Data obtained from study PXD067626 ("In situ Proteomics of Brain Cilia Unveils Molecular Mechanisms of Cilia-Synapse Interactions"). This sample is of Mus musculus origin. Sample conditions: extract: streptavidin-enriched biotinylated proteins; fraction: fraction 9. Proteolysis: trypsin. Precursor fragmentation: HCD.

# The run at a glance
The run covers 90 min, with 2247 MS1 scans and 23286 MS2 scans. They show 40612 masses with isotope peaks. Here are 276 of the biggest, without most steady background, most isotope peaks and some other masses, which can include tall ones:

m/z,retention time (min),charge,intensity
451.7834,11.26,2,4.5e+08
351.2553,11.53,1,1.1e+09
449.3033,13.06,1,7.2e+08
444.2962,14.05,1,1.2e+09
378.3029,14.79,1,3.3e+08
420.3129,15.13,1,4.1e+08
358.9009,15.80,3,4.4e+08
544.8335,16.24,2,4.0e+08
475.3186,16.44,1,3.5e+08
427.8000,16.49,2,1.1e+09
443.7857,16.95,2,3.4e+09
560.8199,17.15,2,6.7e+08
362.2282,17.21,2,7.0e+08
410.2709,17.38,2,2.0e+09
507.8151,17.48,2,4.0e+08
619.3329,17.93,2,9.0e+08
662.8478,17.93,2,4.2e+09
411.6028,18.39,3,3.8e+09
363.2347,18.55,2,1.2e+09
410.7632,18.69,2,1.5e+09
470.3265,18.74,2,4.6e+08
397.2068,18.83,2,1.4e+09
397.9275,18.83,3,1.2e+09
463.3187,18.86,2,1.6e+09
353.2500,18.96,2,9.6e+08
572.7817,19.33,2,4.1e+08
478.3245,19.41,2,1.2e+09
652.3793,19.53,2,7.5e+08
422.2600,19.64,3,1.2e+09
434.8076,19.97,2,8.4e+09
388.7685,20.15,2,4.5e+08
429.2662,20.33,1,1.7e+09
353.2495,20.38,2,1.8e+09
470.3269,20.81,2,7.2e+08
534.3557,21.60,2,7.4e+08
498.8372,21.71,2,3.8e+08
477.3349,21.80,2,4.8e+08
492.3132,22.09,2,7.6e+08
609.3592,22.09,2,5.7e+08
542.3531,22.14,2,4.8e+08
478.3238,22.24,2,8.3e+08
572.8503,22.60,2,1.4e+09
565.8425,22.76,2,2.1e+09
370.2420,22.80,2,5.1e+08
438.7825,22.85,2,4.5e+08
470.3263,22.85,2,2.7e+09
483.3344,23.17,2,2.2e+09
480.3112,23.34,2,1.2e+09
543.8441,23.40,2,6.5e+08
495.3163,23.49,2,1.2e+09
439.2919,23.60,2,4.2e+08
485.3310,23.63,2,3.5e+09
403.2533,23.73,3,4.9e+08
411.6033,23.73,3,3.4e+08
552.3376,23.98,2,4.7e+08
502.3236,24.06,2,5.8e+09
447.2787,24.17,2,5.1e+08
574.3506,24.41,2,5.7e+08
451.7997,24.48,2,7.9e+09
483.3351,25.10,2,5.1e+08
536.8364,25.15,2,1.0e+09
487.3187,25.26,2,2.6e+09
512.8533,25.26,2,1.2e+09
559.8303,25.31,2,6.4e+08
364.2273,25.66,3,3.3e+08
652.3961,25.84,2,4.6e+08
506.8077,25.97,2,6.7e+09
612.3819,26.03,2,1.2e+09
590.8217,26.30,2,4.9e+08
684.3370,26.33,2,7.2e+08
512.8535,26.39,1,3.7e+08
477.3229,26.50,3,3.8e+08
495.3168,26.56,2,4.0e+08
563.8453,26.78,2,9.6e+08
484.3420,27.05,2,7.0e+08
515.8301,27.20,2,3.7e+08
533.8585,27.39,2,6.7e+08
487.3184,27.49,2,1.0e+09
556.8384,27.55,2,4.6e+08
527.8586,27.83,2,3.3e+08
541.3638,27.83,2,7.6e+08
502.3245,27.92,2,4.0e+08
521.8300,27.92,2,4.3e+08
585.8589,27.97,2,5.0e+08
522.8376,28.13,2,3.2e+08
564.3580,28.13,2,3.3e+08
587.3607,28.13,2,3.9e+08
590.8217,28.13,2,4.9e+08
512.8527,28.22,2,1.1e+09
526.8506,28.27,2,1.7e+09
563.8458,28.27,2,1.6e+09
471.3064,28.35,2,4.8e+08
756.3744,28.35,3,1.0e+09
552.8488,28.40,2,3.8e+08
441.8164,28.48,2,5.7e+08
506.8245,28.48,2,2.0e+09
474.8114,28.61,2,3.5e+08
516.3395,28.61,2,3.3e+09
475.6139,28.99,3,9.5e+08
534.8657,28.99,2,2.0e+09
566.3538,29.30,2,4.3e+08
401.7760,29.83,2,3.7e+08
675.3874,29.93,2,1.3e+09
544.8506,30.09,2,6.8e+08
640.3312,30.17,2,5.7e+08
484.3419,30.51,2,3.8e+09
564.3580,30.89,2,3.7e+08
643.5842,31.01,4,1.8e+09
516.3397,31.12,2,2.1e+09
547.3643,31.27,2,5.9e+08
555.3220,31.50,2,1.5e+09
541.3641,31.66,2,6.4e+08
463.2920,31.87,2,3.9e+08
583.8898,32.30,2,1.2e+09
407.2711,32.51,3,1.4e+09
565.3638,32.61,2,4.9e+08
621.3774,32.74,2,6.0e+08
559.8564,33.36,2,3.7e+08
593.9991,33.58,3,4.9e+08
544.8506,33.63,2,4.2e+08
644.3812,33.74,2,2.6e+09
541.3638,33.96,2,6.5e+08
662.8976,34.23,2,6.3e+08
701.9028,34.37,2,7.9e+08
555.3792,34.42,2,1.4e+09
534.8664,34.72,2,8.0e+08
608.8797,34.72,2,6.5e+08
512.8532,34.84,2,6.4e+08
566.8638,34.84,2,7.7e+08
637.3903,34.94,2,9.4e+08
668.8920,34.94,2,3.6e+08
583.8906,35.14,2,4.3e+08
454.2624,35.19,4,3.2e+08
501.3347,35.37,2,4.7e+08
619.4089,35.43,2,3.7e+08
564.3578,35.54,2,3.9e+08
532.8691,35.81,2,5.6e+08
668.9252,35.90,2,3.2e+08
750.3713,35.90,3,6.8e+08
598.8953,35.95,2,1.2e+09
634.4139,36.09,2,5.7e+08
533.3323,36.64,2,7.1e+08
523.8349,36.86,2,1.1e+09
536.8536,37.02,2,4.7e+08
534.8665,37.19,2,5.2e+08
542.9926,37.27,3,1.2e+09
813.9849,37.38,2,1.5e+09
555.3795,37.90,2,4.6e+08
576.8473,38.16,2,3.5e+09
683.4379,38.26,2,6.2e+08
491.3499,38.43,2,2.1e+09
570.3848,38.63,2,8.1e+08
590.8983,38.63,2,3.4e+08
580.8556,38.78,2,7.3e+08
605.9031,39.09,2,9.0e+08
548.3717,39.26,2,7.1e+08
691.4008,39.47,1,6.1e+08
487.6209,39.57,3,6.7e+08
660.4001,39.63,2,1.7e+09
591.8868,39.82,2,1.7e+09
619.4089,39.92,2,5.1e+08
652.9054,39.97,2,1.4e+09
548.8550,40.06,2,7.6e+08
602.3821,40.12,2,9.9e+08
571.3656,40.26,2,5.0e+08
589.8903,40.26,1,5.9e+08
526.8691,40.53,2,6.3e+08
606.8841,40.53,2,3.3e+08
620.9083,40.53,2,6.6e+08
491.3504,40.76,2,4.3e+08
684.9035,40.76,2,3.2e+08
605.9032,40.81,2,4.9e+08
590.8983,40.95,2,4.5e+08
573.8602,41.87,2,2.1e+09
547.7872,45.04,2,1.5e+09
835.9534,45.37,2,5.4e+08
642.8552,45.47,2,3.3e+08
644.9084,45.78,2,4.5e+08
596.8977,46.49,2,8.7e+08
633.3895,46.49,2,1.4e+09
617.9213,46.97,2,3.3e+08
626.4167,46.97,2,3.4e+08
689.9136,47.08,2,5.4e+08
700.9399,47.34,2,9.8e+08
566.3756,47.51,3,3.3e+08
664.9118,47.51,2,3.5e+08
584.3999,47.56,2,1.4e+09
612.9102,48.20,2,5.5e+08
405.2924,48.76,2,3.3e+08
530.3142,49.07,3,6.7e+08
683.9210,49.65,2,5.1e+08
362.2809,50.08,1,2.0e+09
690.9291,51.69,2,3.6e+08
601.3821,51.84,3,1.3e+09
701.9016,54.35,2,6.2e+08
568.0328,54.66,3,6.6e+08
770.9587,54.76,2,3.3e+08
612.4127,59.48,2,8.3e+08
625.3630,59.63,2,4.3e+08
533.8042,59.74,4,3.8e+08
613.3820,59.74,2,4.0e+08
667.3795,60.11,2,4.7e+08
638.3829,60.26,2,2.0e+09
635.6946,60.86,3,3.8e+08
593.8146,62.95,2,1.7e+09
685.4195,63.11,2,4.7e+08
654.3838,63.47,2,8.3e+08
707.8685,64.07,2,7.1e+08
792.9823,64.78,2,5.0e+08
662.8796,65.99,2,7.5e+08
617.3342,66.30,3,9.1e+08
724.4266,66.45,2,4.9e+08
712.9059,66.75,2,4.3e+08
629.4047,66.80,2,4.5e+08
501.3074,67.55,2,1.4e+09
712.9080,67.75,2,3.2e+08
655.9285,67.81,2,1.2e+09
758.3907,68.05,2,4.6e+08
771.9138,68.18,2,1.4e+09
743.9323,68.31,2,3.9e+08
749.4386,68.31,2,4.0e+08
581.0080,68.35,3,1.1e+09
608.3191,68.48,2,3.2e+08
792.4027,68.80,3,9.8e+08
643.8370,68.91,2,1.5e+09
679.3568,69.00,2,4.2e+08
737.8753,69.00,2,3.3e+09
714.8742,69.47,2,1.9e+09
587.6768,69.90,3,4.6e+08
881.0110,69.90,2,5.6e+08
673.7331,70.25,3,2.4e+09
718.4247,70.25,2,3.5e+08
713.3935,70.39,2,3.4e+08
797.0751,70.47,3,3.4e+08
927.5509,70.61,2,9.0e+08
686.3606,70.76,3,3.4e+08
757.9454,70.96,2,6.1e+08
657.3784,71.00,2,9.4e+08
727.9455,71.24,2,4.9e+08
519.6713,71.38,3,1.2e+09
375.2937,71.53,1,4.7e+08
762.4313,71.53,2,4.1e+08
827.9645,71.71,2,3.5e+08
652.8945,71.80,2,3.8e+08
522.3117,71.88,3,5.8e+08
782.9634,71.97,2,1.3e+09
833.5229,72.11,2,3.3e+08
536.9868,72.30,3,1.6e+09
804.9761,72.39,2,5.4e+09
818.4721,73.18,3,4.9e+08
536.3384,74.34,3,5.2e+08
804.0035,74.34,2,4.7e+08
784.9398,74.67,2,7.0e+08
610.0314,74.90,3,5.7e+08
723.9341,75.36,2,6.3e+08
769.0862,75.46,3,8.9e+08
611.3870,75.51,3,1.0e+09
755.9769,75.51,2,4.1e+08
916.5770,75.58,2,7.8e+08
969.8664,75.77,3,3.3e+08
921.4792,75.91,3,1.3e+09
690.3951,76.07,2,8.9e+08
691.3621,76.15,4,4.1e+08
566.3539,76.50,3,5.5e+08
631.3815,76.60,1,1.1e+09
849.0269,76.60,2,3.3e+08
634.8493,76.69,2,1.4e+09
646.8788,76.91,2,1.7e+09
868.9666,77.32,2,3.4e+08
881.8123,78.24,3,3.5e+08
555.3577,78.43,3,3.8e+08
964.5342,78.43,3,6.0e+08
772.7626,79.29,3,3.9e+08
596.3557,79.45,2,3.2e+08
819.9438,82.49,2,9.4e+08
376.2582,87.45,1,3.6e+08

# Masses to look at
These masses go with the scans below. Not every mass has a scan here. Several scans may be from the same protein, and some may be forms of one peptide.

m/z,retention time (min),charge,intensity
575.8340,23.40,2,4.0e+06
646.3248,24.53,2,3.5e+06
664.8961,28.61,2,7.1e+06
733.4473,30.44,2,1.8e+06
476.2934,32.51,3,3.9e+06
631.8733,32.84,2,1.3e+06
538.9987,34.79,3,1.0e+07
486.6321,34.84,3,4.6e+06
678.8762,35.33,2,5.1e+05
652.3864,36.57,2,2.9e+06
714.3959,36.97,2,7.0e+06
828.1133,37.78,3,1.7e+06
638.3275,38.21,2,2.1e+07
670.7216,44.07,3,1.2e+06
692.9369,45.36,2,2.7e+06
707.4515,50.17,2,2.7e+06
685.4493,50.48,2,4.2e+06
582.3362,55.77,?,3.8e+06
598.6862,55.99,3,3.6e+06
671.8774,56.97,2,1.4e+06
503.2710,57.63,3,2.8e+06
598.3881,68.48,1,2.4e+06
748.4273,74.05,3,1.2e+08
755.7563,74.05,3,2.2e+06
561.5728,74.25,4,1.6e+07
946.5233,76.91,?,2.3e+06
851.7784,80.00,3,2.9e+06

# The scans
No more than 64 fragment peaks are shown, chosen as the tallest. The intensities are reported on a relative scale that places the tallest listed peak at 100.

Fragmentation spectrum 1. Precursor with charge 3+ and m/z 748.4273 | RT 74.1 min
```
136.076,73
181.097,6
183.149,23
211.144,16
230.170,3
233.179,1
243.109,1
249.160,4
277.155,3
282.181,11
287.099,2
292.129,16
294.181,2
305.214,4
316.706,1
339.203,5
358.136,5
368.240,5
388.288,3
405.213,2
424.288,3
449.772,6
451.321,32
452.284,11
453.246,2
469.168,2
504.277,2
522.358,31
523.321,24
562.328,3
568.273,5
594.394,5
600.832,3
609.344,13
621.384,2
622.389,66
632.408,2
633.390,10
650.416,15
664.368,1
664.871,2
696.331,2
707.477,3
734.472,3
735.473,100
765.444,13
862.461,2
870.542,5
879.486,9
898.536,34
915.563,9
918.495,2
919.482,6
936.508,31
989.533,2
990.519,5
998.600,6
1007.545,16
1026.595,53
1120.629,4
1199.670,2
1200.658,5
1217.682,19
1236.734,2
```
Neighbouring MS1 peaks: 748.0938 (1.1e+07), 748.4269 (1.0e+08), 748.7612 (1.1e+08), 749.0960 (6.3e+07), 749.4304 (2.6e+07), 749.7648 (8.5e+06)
Peak annotations: 136.08 -> Imm-Y, 183.15 -> int. PL-CO, 211.14 -> int. PL, 243.11 -> int. AGN, 249.16 -> int. LY-CO, 277.16 -> int. LY, 282.18 -> int. PLA, 287.10 -> int. GND, 292.13 -> int. YQ, 305.21 -> whole tag, 339.20 -> int. QPL, 358.14 -> int. NDQ, 405.21 -> int. LYQ, 424.29 -> a1, 451.32 -> y1, 452.28 -> b1, 453.25 -> int. PLAGN, 504.28 -> y7(2+), 522.36 -> y2, 523.32 -> b2, 568.27 -> int. PLAGND, 594.39 -> a3, 600.83 -> y9-NH3(2+), 609.34 -> y9(2+), 622.39 -> b3, 632.41 -> y3-H2O, 633.39 -> y3-NH3, 650.42 -> y3, 664.37 -> y10-H2O(2+), 664.87 -> y10-H2O(2+) M+1, 707.48 -> a4, 735.47 -> b4, 765.44 -> y4, 862.46 -> y5-NH3, 870.54 -> a5, 879.49 -> y5, 898.54 -> b5, 918.50 -> y6-H2O, 919.48 -> y6-NH3, 936.51 -> y6, 989.53 -> y7-H2O, 990.52 -> y7-NH3, 998.60 -> a6, 1007.55 -> y7, 1026.60 -> b6, 1120.63 -> y8, 1199.67 -> y9-H2O, 1200.66 -> y9-NH3, 1217.68 -> y9, 1236.73 -> b8
Ranked matches:
1. (+304.21)-FAVLYQPLAGNDQAK(+304.21) (99%)

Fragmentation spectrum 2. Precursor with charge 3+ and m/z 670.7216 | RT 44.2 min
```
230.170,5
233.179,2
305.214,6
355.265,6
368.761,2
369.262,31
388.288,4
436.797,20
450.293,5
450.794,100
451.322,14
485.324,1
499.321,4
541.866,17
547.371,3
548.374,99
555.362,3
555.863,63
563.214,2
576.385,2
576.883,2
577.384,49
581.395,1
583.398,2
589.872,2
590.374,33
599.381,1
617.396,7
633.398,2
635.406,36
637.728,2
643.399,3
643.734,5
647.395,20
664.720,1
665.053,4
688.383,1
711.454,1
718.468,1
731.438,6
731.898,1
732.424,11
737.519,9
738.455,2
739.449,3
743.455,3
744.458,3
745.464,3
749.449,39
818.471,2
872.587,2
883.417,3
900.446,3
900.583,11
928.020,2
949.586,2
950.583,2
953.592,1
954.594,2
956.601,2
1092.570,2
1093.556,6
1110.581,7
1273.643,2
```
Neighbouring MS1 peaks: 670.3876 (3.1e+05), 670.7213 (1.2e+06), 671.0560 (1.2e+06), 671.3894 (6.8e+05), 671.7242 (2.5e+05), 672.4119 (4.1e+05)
Peak annotations: 305.21 -> whole tag, 369.26 -> b1(2+), 450.79 -> b2(2+), 451.32 -> y1, 499.32 -> b3(2+), 548.37 -> y2, 555.86 -> b4(2+), 563.21 -> int. PIC(+47.98)NS, 617.40 -> y3-H2O, 635.41 -> y3, 664.72 -> parent-H2O(3+), 665.05 -> parent-NH3(3+), 688.38 -> b6(2+), 731.44 -> y4-H2O, 731.90 -> b7(2+), 732.42 -> y4-NH3, 737.52 -> b1, 749.45 -> y4, 872.59 -> a2, 883.42 -> y5-NH3, 900.45 -> y5, 900.58 -> b2, 1092.57 -> y7-H2O, 1093.56 -> y7-NH3, 1110.58 -> y7, 1273.64 -> y8
Ranked matches:
1. (+304.21)-K(+304.21)YPIC(+47.98)NSPK(+304.21) (90%)

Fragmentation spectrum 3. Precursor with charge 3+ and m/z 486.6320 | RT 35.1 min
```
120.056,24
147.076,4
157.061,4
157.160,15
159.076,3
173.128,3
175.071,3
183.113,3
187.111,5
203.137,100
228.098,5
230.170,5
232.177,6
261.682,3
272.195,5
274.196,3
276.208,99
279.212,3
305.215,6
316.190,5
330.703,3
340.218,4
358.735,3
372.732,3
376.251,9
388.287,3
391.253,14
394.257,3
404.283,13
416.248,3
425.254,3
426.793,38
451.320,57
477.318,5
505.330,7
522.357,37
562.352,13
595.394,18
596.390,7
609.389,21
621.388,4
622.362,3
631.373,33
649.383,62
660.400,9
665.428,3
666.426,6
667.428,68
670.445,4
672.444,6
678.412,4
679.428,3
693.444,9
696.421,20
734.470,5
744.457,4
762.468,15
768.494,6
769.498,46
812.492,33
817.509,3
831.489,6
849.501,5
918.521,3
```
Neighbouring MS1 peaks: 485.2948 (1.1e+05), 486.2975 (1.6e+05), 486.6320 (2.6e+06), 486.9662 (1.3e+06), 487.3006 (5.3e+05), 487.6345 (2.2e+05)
Peak annotations: 261.68 -> y2(2+), 305.22 -> whole tag, 404.28 -> b1, 451.32 -> y1, 505.33 -> b2, 522.36 -> y2, 562.35 -> b3, 609.39 -> y3, 621.39 -> a4, 631.37 -> b4-H2O, 649.38 -> b4, 678.41 -> y4-H2O, 696.42 -> y4, 734.47 -> a5, 744.46 -> b5-H2O, 762.47 -> b5, 831.49 -> b6-H2O, 849.50 -> b6, 918.52 -> b7-H2O
Ranked matches:
1. (+304.21)-VTGSLSSAK(+304.21) (99%)

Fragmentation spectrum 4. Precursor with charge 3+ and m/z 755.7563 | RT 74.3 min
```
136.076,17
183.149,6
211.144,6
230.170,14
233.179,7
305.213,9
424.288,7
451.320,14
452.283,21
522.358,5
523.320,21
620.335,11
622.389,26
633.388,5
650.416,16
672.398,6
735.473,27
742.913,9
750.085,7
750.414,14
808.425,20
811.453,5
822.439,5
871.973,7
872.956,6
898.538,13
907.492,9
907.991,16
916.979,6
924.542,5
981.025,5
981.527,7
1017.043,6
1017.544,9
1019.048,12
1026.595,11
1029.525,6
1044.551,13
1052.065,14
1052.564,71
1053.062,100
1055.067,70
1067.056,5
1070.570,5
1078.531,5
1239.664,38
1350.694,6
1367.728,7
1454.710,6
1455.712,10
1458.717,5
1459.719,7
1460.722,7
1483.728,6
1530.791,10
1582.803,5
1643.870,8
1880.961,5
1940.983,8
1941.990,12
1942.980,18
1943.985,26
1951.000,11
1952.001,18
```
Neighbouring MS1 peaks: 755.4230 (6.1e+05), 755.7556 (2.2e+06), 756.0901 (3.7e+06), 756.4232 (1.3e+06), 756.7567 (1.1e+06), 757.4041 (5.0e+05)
Relative to scan 1, this peptide measures about 21.99 Da heavier. Recurring here: scan 1's b2, b3, b4, b5, b6, y1, y2 and y3. Shifted by that mass, divided by the ion's charge: that scan's y7 to 1029.53, y9 to 1239.66, y9(2+) to 620.34.
Peak annotations: 136.08 -> Imm-Y, 305.21 -> whole tag, 424.29 -> a1, 451.32 -> y1, 452.28 -> b1, 522.36 -> y2, 523.32 -> b2, 620.34 -> y9(2+), 622.39 -> b3, 633.39 -> y3-NH3, 650.42 -> y3, 735.47 -> b4, 750.09 -> parent-NH3(3+), 750.41 -> parent-NH3(3+) M+1, 822.44 -> y12(2+), 871.97 -> y13(2+), 898.54 -> b5, 907.49 -> y14(2+), 907.99 -> y14(2+) M+1, 1026.60 -> b6, 1029.53 -> y7, 1239.66 -> y9, 1350.69 -> y10-NH3, 1367.73 -> y10, 1530.79 -> y11, 1643.87 -> y12
Ranked matches:
1. (+304.21)-FAVLYQPLAGNDQAK(+304.21) and a sodium ion in place of a proton (+21.982 Da), position not fixed by the fragments (90%)

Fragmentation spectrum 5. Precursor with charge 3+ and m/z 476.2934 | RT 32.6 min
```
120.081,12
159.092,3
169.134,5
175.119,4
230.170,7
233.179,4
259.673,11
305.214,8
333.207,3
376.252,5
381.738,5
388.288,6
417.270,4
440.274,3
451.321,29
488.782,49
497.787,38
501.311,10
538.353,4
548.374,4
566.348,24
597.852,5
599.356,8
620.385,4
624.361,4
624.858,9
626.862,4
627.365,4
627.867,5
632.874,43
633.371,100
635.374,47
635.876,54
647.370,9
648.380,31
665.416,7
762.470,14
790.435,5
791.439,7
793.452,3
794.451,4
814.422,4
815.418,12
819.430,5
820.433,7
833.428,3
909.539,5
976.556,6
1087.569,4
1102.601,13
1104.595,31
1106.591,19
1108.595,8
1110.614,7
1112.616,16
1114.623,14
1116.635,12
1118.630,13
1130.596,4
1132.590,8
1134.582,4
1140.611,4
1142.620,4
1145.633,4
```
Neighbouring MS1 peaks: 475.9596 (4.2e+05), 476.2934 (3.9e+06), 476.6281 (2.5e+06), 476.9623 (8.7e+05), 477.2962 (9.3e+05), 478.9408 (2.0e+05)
Peak annotations: 120.08 -> Imm-F, 259.67 -> b2(2+), 305.21 -> whole tag, 333.21 -> b3(2+), 381.74 -> b4(2+), 451.32 -> y1, 488.78 -> b6(2+), 501.31 -> b2-NH3, 566.35 -> y2, 648.38 -> b3-NH3, 909.54 -> y5, 976.56 -> b6
Ranked matches:
1. (+304.21)-GRFPVN(+0.98)K(+304.21) (98%)

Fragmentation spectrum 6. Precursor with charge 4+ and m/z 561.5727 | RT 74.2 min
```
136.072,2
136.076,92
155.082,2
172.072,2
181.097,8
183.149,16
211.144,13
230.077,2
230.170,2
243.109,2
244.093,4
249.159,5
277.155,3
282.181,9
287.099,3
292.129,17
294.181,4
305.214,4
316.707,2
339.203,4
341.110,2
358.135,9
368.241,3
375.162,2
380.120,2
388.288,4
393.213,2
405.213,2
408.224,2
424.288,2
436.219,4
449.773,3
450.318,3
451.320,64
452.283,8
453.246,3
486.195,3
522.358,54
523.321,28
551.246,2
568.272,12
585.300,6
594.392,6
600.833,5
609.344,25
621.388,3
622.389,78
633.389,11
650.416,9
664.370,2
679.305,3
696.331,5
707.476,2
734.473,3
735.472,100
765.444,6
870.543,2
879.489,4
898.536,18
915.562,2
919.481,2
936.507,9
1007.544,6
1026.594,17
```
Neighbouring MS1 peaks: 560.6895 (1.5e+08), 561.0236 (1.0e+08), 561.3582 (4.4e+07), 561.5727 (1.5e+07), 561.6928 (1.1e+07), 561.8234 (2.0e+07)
The same neutral mass as scan 1, in a different charge state and at about the same time. Shared peaks include that scan's y1, y2, y3, y4, y5, y6, y7 and y9(2+).
Peak annotations: 136.08 -> Imm-Y, 172.07 -> int. GN, 183.15 -> int. PL-CO, 211.14 -> int. PL, 230.08 -> int. ND, 243.11 -> int. AGN, 244.09 -> int. DQ, 249.16 -> int. LY-CO, 277.16 -> int. LY, 282.18 -> int. PLA, 287.10 -> int. GND, 292.13 -> int. YQ, 305.21 -> whole tag, 339.20 -> int. QPL, 358.14 -> int. NDQ, 405.21 -> int. LYQ, 424.29 -> a1, 451.32 -> y1, 452.28 -> b1, 453.25 -> int. PLAGN, 522.36 -> y2, 523.32 -> b2, 568.27 -> int. PLAGND, 594.39 -> a3, 600.83 -> y9-NH3(2+), 609.34 -> y9(2+), 622.39 -> b3, 633.39 -> y3-NH3, 650.42 -> y3, 664.37 -> y10-H2O(2+), 707.48 -> a4, 735.47 -> b4, 765.44 -> y4, 870.54 -> a5, 879.49 -> y5, 898.54 -> b5, 919.48 -> y6-NH3, 936.51 -> y6, 1007.54 -> y7, 1026.59 -> b6
Ranked matches:
1. (+304.21)-FAVLYQPLAGNDQAK(+304.21) (99%)

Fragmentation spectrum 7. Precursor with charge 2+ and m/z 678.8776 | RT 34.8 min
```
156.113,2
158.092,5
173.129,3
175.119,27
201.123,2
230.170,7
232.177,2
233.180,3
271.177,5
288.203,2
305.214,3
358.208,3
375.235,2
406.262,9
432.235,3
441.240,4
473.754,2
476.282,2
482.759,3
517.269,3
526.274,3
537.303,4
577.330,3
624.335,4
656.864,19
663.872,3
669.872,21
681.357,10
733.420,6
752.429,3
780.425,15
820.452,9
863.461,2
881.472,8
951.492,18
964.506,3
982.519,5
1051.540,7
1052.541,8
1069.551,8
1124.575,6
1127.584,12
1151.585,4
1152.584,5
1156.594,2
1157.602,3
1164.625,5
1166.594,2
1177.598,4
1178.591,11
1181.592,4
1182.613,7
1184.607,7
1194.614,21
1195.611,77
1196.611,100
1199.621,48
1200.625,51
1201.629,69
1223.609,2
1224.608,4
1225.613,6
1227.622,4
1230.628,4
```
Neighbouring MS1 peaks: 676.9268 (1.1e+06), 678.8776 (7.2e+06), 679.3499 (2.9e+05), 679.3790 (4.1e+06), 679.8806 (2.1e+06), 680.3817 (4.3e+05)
Peak annotations: 158.09 -> y1-NH3, 175.12 -> y1, 271.18 -> y2-NH3, 288.20 -> y2, 305.21 -> whole tag, 358.21 -> y3-NH3, 375.24 -> y3, 406.26 -> b1, 476.28 -> y4, 537.30 -> b2, 577.33 -> y5, 624.34 -> b3, 669.87 -> parent-H2O(2+), 681.36 -> b4, 733.42 -> y7, 752.43 -> a5, 780.43 -> b5, 820.45 -> y8, 863.46 -> b6-H2O, 881.47 -> b6, 951.49 -> y9, 964.51 -> b7-H2O, 982.52 -> b7, 1051.54 -> b8-H2O, 1052.54 -> b8-H2O M+1, 1069.55 -> b8, 1164.63 -> b9-H2O
Ranked matches:
1. (+304.21)-TMSGVTTSLR (99%)

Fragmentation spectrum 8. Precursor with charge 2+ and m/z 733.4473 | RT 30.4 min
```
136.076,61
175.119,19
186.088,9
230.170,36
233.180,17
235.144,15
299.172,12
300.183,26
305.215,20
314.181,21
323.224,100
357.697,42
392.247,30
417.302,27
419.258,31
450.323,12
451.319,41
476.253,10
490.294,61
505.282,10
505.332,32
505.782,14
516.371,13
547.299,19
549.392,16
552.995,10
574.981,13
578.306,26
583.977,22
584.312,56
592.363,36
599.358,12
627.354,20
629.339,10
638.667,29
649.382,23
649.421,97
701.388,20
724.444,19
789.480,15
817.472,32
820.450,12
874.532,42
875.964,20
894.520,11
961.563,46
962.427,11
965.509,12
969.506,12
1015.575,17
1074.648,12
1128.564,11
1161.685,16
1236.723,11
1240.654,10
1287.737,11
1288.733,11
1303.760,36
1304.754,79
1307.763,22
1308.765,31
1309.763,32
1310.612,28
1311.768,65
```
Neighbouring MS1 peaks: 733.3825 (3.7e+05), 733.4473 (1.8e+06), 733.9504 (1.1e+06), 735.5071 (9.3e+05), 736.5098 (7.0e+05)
Peak annotations: 305.22 -> whole tag, 392.25 -> b1, 451.32 -> y1, 505.33 -> b2, 592.36 -> b3, 649.38 -> b4, 649.42 -> y3, 724.44 -> parent-H2O(2+), 789.48 -> a6, 817.47 -> b6, 874.53 -> y6, 961.56 -> y7, 1015.58 -> b8, 1074.65 -> y8
Ranked matches:
1. (+304.21)-SISGPAPTK(+304.21) (99%)

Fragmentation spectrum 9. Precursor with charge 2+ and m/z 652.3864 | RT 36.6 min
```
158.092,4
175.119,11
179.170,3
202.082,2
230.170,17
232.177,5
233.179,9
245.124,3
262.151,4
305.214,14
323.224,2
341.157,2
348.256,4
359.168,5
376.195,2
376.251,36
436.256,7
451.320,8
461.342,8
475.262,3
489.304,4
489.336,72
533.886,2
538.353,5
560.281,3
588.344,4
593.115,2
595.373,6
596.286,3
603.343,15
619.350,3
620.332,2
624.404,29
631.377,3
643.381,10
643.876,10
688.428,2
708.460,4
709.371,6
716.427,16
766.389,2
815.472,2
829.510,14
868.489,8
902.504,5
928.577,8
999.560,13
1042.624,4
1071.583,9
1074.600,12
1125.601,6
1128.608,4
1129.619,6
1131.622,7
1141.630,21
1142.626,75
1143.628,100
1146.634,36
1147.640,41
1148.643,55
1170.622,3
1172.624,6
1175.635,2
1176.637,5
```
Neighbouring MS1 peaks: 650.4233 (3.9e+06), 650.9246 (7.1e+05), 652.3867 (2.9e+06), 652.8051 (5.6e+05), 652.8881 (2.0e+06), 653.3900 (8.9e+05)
Peak annotations: 158.09 -> y1-NH3, 175.12 -> y1, 245.12 -> y2-NH3, 262.15 -> y2, 305.21 -> whole tag, 359.17 -> y3-NH3, 376.20 -> y3, 475.26 -> y4, 489.30 -> b2, 588.34 -> y5, 603.34 -> b3, 643.38 -> parent-H2O(2+), 643.88 -> parent-NH3(2+), 688.43 -> a4, 716.43 -> b4, 815.47 -> y7, 829.51 -> b5, 902.50 -> y8, 928.58 -> b6, 1042.62 -> b7
Ranked matches:
1. (+304.21)-PSNILVNSR (99%)

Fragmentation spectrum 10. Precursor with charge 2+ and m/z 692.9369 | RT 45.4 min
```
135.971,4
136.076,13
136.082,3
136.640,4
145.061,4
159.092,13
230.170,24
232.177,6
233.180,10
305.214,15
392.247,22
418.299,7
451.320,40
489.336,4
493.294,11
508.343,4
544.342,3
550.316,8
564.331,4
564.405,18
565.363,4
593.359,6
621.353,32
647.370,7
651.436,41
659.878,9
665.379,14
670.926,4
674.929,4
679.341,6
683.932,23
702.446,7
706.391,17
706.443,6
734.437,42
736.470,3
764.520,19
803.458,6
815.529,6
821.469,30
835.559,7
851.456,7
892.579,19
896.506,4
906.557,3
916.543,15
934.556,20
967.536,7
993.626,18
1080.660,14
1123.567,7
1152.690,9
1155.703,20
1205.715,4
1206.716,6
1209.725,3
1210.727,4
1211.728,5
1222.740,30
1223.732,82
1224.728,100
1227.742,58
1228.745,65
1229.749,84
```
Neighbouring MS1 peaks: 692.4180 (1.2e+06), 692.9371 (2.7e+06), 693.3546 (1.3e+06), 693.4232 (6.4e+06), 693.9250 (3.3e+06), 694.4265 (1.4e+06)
Peak annotations: 305.21 -> whole tag, 392.25 -> b1, 451.32 -> y1, 493.29 -> b2, 550.32 -> b3, 564.41 -> y2, 593.36 -> a4, 621.35 -> b4, 651.44 -> y3, 683.93 -> parent-H2O(2+), 706.44 -> a5, 734.44 -> b5, 764.52 -> y4, 803.46 -> b6-H2O, 821.47 -> b6, 835.56 -> y5, 892.58 -> y6, 906.56 -> a7, 916.54 -> b7-H2O, 934.56 -> b7, 993.63 -> y7
Ranked matches:
1. (+304.21)-STGALSLK(+304.21) (99%)

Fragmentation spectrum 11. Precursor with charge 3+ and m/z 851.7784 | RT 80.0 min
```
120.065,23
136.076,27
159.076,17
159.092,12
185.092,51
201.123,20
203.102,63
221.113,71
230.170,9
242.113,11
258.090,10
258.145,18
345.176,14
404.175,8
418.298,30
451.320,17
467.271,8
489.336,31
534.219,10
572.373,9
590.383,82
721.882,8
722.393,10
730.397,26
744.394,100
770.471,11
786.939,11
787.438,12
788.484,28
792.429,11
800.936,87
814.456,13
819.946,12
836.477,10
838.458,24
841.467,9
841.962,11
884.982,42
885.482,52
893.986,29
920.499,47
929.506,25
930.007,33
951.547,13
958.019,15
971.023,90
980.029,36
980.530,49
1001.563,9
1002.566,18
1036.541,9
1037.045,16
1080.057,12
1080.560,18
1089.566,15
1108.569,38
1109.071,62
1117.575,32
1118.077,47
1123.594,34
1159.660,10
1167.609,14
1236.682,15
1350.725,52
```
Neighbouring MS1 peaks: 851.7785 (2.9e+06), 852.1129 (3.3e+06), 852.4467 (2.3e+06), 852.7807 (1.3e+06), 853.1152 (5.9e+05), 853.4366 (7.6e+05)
Peak annotations: 120.07 -> y1, 136.08 -> Imm-Y, 159.08 -> int. SA, 201.12 -> int. VT, 203.10 -> y2-H2O, 221.11 -> y2, 258.15 -> int. VSA, 345.18 -> int. SGVT, 418.30 -> b1, 489.34 -> b2, 534.22 -> int. PTYGD, 572.37 -> b3-H2O, 590.38 -> b3, 744.39 -> b11(2+), 770.47 -> b5-H2O, 788.48 -> b5, 792.43 -> b12-NH3(2+), 800.94 -> b12(2+), 841.47 -> b13-H2O(2+), 841.96 -> b13-NH3(2+), 884.98 -> b14-H2O(2+), 885.48 -> b14-H2O(2+) M+1, 893.99 -> b14(2+), 920.50 -> b15-H2O(2+), 929.51 -> b15(2+), 930.01 -> b15(2+) M+1, 951.55 -> b6, 971.02 -> b16-H2O(2+), 980.03 -> b16(2+), 980.53 -> b16(2+) M+1, 1036.54 -> b17-H2O(2+), 1037.05 -> b17-NH3(2+), 1080.06 -> b18-H2O(2+), 1080.56 -> b18-NH3(2+), 1108.57 -> b19-H2O(2+), 1109.07 -> b19-NH3(2+), 1117.58 -> b19(2+), 1118.08 -> b19(2+) M+1, 1123.59 -> b8, 1236.68 -> b9, 1350.73 -> b10
Ranked matches:
1. (+304.21)-LATPTYGDLNHLVSATMSGVTT (99%)

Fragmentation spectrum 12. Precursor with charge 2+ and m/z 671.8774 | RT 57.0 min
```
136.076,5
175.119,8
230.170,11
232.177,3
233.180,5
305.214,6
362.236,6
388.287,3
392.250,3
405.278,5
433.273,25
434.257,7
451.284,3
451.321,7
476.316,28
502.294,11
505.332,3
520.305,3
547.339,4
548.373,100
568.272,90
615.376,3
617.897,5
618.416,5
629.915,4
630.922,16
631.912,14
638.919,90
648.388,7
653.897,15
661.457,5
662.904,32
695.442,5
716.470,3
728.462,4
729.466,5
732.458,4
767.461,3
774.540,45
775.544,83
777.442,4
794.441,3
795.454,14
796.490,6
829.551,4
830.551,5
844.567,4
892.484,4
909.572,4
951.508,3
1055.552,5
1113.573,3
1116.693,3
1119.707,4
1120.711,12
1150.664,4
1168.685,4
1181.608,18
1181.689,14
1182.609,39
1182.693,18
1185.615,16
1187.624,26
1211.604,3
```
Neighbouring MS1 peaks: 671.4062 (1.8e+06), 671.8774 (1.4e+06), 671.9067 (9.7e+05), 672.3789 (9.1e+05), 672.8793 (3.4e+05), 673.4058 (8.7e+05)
Peak annotations: 136.08 -> Imm-Y, 175.12 -> y1, 305.21 -> whole tag, 392.25 -> b1, 505.33 -> b2, 618.42 -> b3, 732.46 -> b4, 892.48 -> b5, 951.51 -> y7, 1055.55 -> b6
Ranked matches:
1. (+304.21)-SLINC(+57.02)YIR (80%)
2. anything else (20%)

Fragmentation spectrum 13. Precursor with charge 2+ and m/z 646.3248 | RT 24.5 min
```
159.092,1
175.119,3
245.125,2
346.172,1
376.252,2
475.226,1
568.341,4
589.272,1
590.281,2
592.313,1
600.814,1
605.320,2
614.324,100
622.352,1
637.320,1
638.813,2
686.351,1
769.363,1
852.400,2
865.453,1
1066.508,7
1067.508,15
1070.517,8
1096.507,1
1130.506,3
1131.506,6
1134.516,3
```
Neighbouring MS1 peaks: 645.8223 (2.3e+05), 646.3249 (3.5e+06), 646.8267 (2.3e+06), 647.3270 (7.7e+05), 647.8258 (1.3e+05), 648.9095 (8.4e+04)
Peak annotations: 159.09 -> Imm-W, 175.12 -> y1, 245.13 -> y2-NH3, 346.17 -> y3-NH3, 376.25 -> b1, 589.27 -> y5-NH3, 614.32 -> parent-CH4SO(2+), 622.35 -> b3-CH4SO, 637.32 -> parent-H2O(2+), 686.35 -> b3, 769.36 -> y6, 852.40 -> y7-CH4SO, 865.45 -> b5-CH4SO
Ranked matches:
1. (+304.21)-AM(+15.99)YWGTSR (80%)
2. anything else (20%)

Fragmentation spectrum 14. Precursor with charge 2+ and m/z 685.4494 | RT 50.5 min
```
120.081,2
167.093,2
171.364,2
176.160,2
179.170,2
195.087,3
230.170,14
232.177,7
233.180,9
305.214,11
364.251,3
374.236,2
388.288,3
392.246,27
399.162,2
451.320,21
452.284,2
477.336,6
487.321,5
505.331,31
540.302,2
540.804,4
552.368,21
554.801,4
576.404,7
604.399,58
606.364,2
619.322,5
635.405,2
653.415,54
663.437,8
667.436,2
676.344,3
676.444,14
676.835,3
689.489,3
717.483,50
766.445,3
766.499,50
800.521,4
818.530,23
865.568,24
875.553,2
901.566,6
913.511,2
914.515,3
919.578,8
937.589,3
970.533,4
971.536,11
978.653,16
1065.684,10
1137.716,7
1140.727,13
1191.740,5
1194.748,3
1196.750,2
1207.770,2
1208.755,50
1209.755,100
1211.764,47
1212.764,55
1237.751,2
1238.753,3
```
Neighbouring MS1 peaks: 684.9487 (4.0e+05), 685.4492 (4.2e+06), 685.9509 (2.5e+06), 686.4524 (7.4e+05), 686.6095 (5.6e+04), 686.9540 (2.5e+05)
Peak annotations: 305.21 -> whole tag, 364.25 -> a1, 392.25 -> b1, 451.32 -> y1, 477.34 -> a2, 487.32 -> b2-H2O, 505.33 -> b2, 552.37 -> y2, 576.40 -> a3, 604.40 -> b3, 635.41 -> y3-H2O, 653.42 -> y3, 676.44 -> parent-H2O(2+), 689.49 -> a4, 717.48 -> b4, 766.50 -> y4, 800.52 -> b5-H2O, 818.53 -> b5, 865.57 -> y5, 901.57 -> b6-H2O, 919.58 -> b6, 978.65 -> y6
Ranked matches:
1. (+304.21)-SLVITTK(+304.21) (99%)

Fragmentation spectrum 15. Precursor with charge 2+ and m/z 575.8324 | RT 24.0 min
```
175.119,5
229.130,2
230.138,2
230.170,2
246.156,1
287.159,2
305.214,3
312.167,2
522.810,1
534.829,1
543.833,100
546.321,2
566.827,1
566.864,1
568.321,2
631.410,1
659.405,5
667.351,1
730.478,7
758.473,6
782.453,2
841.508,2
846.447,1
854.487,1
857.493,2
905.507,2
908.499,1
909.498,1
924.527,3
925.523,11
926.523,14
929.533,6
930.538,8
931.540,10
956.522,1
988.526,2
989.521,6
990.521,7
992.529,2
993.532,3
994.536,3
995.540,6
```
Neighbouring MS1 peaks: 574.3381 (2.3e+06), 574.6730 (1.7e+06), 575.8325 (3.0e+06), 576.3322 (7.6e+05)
Peak annotations: 175.12 -> y1, 229.13 -> y2-NH3, 246.16 -> y2, 305.21 -> whole tag, 543.83 -> parent-CH4SO(2+), 546.32 -> b3, 566.83 -> parent-H2O(2+), 631.41 -> a4, 659.41 -> b4, 730.48 -> a5, 758.47 -> b5, 841.51 -> b6-CH4SO, 905.51 -> b6
Ranked matches:
1. (+304.21)-PSGLVM(+15.99)AR (85%)
2. anything else (15%)

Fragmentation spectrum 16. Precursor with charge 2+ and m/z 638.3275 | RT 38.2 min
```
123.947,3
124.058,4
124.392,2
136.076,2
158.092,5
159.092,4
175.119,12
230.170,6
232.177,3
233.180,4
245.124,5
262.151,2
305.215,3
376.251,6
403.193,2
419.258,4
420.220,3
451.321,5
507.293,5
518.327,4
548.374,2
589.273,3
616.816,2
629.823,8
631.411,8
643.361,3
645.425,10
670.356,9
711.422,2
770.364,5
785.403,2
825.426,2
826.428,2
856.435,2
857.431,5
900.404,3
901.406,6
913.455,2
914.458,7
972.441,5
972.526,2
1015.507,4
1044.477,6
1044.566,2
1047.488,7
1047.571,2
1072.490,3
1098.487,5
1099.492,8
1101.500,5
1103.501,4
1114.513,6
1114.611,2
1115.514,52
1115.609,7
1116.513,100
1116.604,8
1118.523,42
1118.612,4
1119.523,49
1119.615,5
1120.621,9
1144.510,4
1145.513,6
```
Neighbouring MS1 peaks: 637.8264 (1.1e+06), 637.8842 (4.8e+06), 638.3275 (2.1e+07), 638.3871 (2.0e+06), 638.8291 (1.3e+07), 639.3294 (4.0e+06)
Peak annotations: 136.08 -> Imm-Y, 158.09 -> y1-NH3, 159.09 -> Imm-W, 175.12 -> y1, 245.12 -> y2-NH3, 262.15 -> y2, 305.22 -> whole tag, 376.25 -> b1, 403.19 -> y4-NH3, 420.22 -> y4, 507.29 -> b2, 589.27 -> y5-NH3, 670.36 -> b3, 856.44 -> b4, 900.40 -> y7, 913.46 -> b5
Ranked matches:
1. (+304.21)-AMYWGTSR (90%)

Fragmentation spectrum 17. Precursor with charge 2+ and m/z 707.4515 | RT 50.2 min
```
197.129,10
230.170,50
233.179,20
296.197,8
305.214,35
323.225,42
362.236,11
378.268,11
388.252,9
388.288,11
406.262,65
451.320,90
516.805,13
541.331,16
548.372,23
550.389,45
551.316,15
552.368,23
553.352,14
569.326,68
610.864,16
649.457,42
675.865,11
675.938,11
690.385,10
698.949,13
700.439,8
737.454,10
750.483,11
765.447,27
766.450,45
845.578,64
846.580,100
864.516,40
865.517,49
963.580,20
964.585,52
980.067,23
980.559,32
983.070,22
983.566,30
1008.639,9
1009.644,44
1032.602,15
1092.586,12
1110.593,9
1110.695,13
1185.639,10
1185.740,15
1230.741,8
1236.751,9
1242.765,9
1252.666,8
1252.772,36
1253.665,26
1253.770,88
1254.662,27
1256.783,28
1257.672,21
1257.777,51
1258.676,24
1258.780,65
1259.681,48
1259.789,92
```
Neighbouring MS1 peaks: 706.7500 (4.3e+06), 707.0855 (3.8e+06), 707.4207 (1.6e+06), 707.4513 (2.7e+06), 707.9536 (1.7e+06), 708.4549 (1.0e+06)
Peak annotations: 296.20 -> int. PVV, 305.21 -> whole tag, 378.27 -> a1, 406.26 -> b1, 451.32 -> y1, 541.33 -> a2, 550.39 -> y2, 551.32 -> b2-H2O, 569.33 -> b2, 649.46 -> y3, 737.45 -> a4, 765.45 -> b4, 845.58 -> y5, 864.52 -> b5, 963.58 -> b6, 1008.64 -> y6
Ranked matches:
1. (+304.21)-TYPVVVK(+304.21) (95%)

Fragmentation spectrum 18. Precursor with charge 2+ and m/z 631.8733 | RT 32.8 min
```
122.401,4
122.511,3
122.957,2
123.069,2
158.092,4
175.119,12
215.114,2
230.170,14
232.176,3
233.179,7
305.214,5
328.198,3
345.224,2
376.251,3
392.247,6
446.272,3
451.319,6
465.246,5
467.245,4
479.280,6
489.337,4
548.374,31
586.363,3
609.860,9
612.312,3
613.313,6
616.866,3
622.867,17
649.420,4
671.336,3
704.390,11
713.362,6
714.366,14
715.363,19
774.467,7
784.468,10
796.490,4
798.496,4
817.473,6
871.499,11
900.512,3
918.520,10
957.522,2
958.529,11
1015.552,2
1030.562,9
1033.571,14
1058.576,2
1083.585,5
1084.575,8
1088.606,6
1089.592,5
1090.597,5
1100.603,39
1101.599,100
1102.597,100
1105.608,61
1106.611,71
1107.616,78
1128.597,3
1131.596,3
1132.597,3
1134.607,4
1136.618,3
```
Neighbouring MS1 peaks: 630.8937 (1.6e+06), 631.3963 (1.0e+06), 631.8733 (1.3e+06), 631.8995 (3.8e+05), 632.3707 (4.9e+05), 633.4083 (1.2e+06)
Peak annotations: 158.09 -> y1-NH3, 175.12 -> y1, 215.11 -> y2-NH3, 305.21 -> whole tag, 328.20 -> y3-NH3, 345.22 -> y3, 392.25 -> b1, 446.27 -> y4, 479.28 -> b2, 622.87 -> parent-H2O(2+), 704.39 -> b5, 784.47 -> y8, 817.47 -> b6, 871.50 -> y9, 900.51 -> b7-H2O, 918.52 -> b7
Ranked matches:
1. (+304.21)-SSPGALTLGR (85%)
2. anything else (15%)

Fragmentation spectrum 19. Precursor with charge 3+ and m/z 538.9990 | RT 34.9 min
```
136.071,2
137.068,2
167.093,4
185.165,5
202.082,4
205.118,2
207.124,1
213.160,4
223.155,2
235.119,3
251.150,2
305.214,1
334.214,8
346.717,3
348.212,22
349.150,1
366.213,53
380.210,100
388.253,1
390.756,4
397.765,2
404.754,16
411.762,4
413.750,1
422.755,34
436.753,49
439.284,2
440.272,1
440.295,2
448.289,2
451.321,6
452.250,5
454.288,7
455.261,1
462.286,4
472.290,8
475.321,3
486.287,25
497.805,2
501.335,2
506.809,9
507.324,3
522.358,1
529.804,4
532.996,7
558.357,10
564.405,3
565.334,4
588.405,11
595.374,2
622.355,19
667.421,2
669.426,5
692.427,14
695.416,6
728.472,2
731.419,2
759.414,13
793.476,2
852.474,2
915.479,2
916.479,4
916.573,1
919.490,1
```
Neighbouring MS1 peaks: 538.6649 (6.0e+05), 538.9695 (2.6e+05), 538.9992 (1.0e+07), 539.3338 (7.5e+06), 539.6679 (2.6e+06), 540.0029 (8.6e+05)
Peak annotations: 305.21 -> whole tag, 346.72 -> y4(2+), 411.76 -> b5(2+), 451.32 -> y1, 462.29 -> b6(2+), 475.32 -> b2, 533.00 -> parent-H2O(3+), 588.41 -> b3, 595.37 -> y3, 692.43 -> y4, 793.48 -> y5
Ranked matches:
1. (+304.21)-AVLPHTPGSK(+304.21) (75%)
2. anything else (25%)

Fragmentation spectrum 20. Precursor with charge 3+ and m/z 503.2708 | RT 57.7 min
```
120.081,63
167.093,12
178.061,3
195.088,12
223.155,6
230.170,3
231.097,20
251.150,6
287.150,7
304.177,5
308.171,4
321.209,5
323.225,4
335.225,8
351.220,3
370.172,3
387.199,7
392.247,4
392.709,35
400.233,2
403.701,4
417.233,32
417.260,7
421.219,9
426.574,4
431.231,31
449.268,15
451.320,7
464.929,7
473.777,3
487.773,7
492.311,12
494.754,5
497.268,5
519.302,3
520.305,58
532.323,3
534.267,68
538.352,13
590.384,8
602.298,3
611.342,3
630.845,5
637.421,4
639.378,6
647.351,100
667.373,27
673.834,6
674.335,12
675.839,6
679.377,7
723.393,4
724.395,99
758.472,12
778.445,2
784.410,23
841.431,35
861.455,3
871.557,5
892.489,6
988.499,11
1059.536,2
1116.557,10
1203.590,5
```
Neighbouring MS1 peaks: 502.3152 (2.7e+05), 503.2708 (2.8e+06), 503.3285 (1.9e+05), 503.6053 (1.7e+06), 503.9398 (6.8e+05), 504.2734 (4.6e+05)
Peak annotations: 120.08 -> Imm-F, 167.09 -> int. GH-CO, 195.09 -> int. GH, 223.16 -> int. HL-CO, 231.10 -> y2, 251.15 -> int. HL, 304.18 -> int. FR, 308.17 -> int. GHL, 370.17 -> y3-NH3, 387.20 -> y3, 392.25 -> b1, 392.71 -> y6(2+), 417.26 -> int. LFR, 421.22 -> y7(2+), 431.23 -> b6(2+), 449.27 -> b2, 487.77 -> b7(2+), 492.31 -> a3, 494.75 -> y8(2+), 497.27 -> parent-H2O(3+), 520.31 -> b3, 534.27 -> y4, 630.85 -> b9-NH3(2+), 639.38 -> a4, 647.35 -> y5, 667.37 -> b4, 679.38 -> b10-NH3(2+), 724.40 -> b5, 784.41 -> y6, 841.43 -> y7, 861.46 -> b6, 988.50 -> y8, 1059.54 -> y9, 1116.56 -> y10
Ranked matches:
1. (+304.21)-SGAFGHLFRPD (99%)

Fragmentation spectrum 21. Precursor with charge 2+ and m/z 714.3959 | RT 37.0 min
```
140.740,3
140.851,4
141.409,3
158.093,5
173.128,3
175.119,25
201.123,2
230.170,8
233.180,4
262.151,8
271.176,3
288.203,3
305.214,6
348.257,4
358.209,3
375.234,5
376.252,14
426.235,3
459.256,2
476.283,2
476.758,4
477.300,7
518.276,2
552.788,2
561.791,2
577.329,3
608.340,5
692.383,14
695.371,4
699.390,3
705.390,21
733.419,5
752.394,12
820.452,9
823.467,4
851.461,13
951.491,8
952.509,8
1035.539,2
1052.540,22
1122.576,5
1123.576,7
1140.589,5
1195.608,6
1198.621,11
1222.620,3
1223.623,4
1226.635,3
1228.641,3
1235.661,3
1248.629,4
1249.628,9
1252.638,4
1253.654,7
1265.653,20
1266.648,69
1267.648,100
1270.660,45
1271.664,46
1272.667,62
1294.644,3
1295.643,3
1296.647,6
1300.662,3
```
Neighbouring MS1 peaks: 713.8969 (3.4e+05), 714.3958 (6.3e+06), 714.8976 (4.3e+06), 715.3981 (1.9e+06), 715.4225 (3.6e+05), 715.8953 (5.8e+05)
Against scan 7, the neutral mass is about 71.04 Da heavier. Shared peaks include scan 7's y1, y2, y3, y4, y5, y7, y8 and y9. Shifted by that mass: that scan's b1 to 477.30 (b2 here), b2 to 608.34 (b3 here), b3 to 695.37 (b4 here), b4 to 752.39 (b5 here), b5 to 851.46 (b6 here).
Peak annotations: 158.09 -> y1-NH3, 175.12 -> y1, 271.18 -> y2-NH3, 288.20 -> y2, 305.21 -> whole tag, 348.26 -> a1, 358.21 -> y3-NH3, 375.23 -> y3, 376.25 -> b1, 459.26 -> y4-NH3, 476.28 -> y4, 477.30 -> b2, 577.33 -> y5, 608.34 -> b3, 695.37 -> b4, 705.39 -> parent-H2O(2+), 733.42 -> y7, 752.39 -> b5, 820.45 -> y8, 823.47 -> a6, 851.46 -> b6, 951.49 -> y9, 952.51 -> b7, 1035.54 -> b8-H2O, 1052.54 -> y10, 1122.58 -> b9-H2O, 1140.59 -> b9, 1235.66 -> b10-H2O
Ranked matches:
1. (+304.21)-ATMSGVTTSLR (99%)

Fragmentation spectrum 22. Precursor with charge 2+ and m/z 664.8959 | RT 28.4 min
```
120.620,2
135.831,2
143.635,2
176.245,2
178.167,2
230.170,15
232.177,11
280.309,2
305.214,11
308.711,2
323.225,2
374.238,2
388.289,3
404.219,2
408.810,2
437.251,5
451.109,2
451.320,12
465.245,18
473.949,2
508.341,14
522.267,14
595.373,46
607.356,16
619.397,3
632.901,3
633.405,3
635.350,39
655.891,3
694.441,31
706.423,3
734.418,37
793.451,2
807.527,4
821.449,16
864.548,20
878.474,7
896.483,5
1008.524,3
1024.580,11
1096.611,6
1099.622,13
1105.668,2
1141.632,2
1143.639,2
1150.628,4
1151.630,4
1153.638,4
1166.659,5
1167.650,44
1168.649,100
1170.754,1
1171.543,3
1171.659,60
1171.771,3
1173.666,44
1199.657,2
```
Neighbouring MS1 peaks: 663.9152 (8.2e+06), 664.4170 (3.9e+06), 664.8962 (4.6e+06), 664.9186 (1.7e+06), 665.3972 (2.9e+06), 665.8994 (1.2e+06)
Peak annotations: 305.21 -> whole tag, 437.25 -> a1, 451.32 -> y1, 465.25 -> b1, 508.34 -> y2, 522.27 -> b2, 595.37 -> y3, 607.36 -> a3, 635.35 -> b3, 655.89 -> parent-H2O(2+), 694.44 -> y4, 706.42 -> a4, 734.42 -> b4, 793.45 -> a5, 807.53 -> y5, 821.45 -> b5, 864.55 -> y6, 878.47 -> b6
Ranked matches:
1. (+304.21)-C(+57.02)GIVSGK(+304.21) (99%)

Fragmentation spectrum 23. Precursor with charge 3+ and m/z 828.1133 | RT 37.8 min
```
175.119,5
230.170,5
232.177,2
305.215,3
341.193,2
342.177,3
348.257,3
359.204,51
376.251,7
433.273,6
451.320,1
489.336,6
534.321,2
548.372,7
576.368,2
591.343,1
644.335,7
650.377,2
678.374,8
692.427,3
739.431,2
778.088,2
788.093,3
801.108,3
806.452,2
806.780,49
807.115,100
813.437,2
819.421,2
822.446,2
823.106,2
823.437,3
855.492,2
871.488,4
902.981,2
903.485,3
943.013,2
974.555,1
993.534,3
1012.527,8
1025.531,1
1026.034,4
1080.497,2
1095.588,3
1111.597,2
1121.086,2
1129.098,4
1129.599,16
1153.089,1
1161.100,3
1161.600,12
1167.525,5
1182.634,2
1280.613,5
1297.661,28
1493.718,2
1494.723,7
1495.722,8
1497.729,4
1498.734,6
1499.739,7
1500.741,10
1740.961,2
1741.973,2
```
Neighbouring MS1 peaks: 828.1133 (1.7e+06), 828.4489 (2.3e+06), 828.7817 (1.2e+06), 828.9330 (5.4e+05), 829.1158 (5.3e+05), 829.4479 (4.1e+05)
Peak annotations: 305.22 -> whole tag, 433.27 -> b1, 451.32 -> y1, 534.32 -> b2, 548.37 -> y2, 591.34 -> b3, 650.38 -> a4, 678.37 -> b4, 692.43 -> y4, 806.78 -> parent-CH4SO(3+), 807.12 -> parent-CH4SO(3+) M+1, 855.49 -> y5, 902.98 -> y13(2+), 903.49 -> y13(2+) M+1, 993.53 -> y16-CH4SO(2+), 1025.53 -> y16(2+), 1740.96 -> y13-CH4SO, 1741.97 -> y13-CH4SO M+1
Ranked matches:
1. (+304.21)-QTGSPGM(+15.99)IYSTR(+28.03)YGSPK(+304.21) (30%)
2. anything else (70%)

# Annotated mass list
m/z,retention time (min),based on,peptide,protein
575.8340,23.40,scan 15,(+304.21)-PSGLVM(+15.99)AR,Map2k1
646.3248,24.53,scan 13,(+304.21)-AM(+15.99)YWGTSR (uncertain),"Kcnab2 (or a close relative), if the peptide is right"
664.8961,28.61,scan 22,(+304.21)-C(+57.02)GIVSGK(+304.21),Kcnab2
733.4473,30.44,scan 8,(+304.21)-SISGPAPTK(+304.21),Syn1
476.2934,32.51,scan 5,(+304.21)-GRFPVN(+0.98)K(+304.21),Ptprz1
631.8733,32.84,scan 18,(+304.21)-SSPGALTLGR,Syn1
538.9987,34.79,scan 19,(+304.21)-AVLPHTPGSK(+304.21) (uncertain),"Ptprz1, if the peptide is right"
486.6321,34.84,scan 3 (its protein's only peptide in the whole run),(+304.21)-VTGSLSSAK(+304.21),Fen1 (rests on one peptide)
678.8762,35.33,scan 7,(+304.21)-TMSGVTTSLR,Tubb3 (or a close relative)
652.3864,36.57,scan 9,(+304.21)-PSNILVNSR,Map2k1 (or a close relative)
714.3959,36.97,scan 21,(+304.21)-ATMSGVTTSLR,Tubb3 (or a close relative)
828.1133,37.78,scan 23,(+304.21)-QTGSPGM(+15.99)IYSTR(+28.03)YGSPK(+304.21) (only a guess),"Kcnab2, if the peptide is right"
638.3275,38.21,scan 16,(+304.21)-AMYWGTSR,Kcnab2 (or a close relative)
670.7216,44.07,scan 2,(+304.21)-K(+304.21)YPIC(+47.98)NSPK(+304.21),Ptprz1
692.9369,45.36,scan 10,(+304.21)-STGALSLK(+304.21),Dld
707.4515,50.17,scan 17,(+304.21)-TYPVVVK(+304.21),Syn1
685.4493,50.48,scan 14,(+304.21)-SLVITTK(+304.21),Kcnab2 (or a close relative)
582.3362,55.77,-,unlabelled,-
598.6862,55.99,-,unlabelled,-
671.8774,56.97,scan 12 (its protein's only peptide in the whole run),(+304.21)-SLINC(+57.02)YIR (uncertain),"Nup155, if the peptide is right (rests on one peptide)"
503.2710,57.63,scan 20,(+304.21)-SGAFGHLFRPD,Tubb3
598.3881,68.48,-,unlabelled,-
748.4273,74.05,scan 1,(+304.21)-FAVLYQPLAGNDQAK(+304.21),Ptprz1
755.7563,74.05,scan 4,(+304.21)-FAVLYQPLAGNDQAK(+304.21) + a sodium ion in place of a proton (+21.982 Da) (site open),Ptprz1
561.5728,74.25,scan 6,(+304.21)-FAVLYQPLAGNDQAK(+304.21),Ptprz1
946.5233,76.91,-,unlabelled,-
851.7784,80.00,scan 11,(+304.21)-LATPTYGDLNHLVSATMSGVTT,Tubb3

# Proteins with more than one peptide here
- Scans 1, 2, 4, 5 and 6: 3 peptides of Receptor-type tyrosine-protein phosphatase zeta (Ptprz1, B9EKR1). These scans cover residues 52-60, 346-360 and 1441-1447 of its 2312 residues. Scan 19 may belong here too.
- Scans 7, 11, 20 and 21: 4 peptides of Tubulin beta-3 chain (Tubb3, Q9ERD7). These scans cover residues 78-88 and 217-241 of its 450 residues. 2 of the peptides could also come from a close relative.
- Scans 8, 17 and 18: 3 peptides of Synapsin-1 (Syn1, O88935). These scans cover residues 263-269, 437-446 and 568-576 of its 706 residues.
- Scans 9 and 15: 2 peptides of Dual specificity mitogen-activated protein kinase kinase 1 (Map2k1, P31938). These scans cover residues 89-96 and 193-201 of its 393 residues. 1 of the peptides could also come from a close relative.
- Scans 14, 16 and 22: 3 peptides of Voltage-gated potassium channel subunit beta-2 (Kcnab2, P62482). These scans cover residues 112-118, 182-189 and 248-254 of its 367 residues. 2 of the peptides could also come from a close relative. Scans 13 and 23 may belong here too.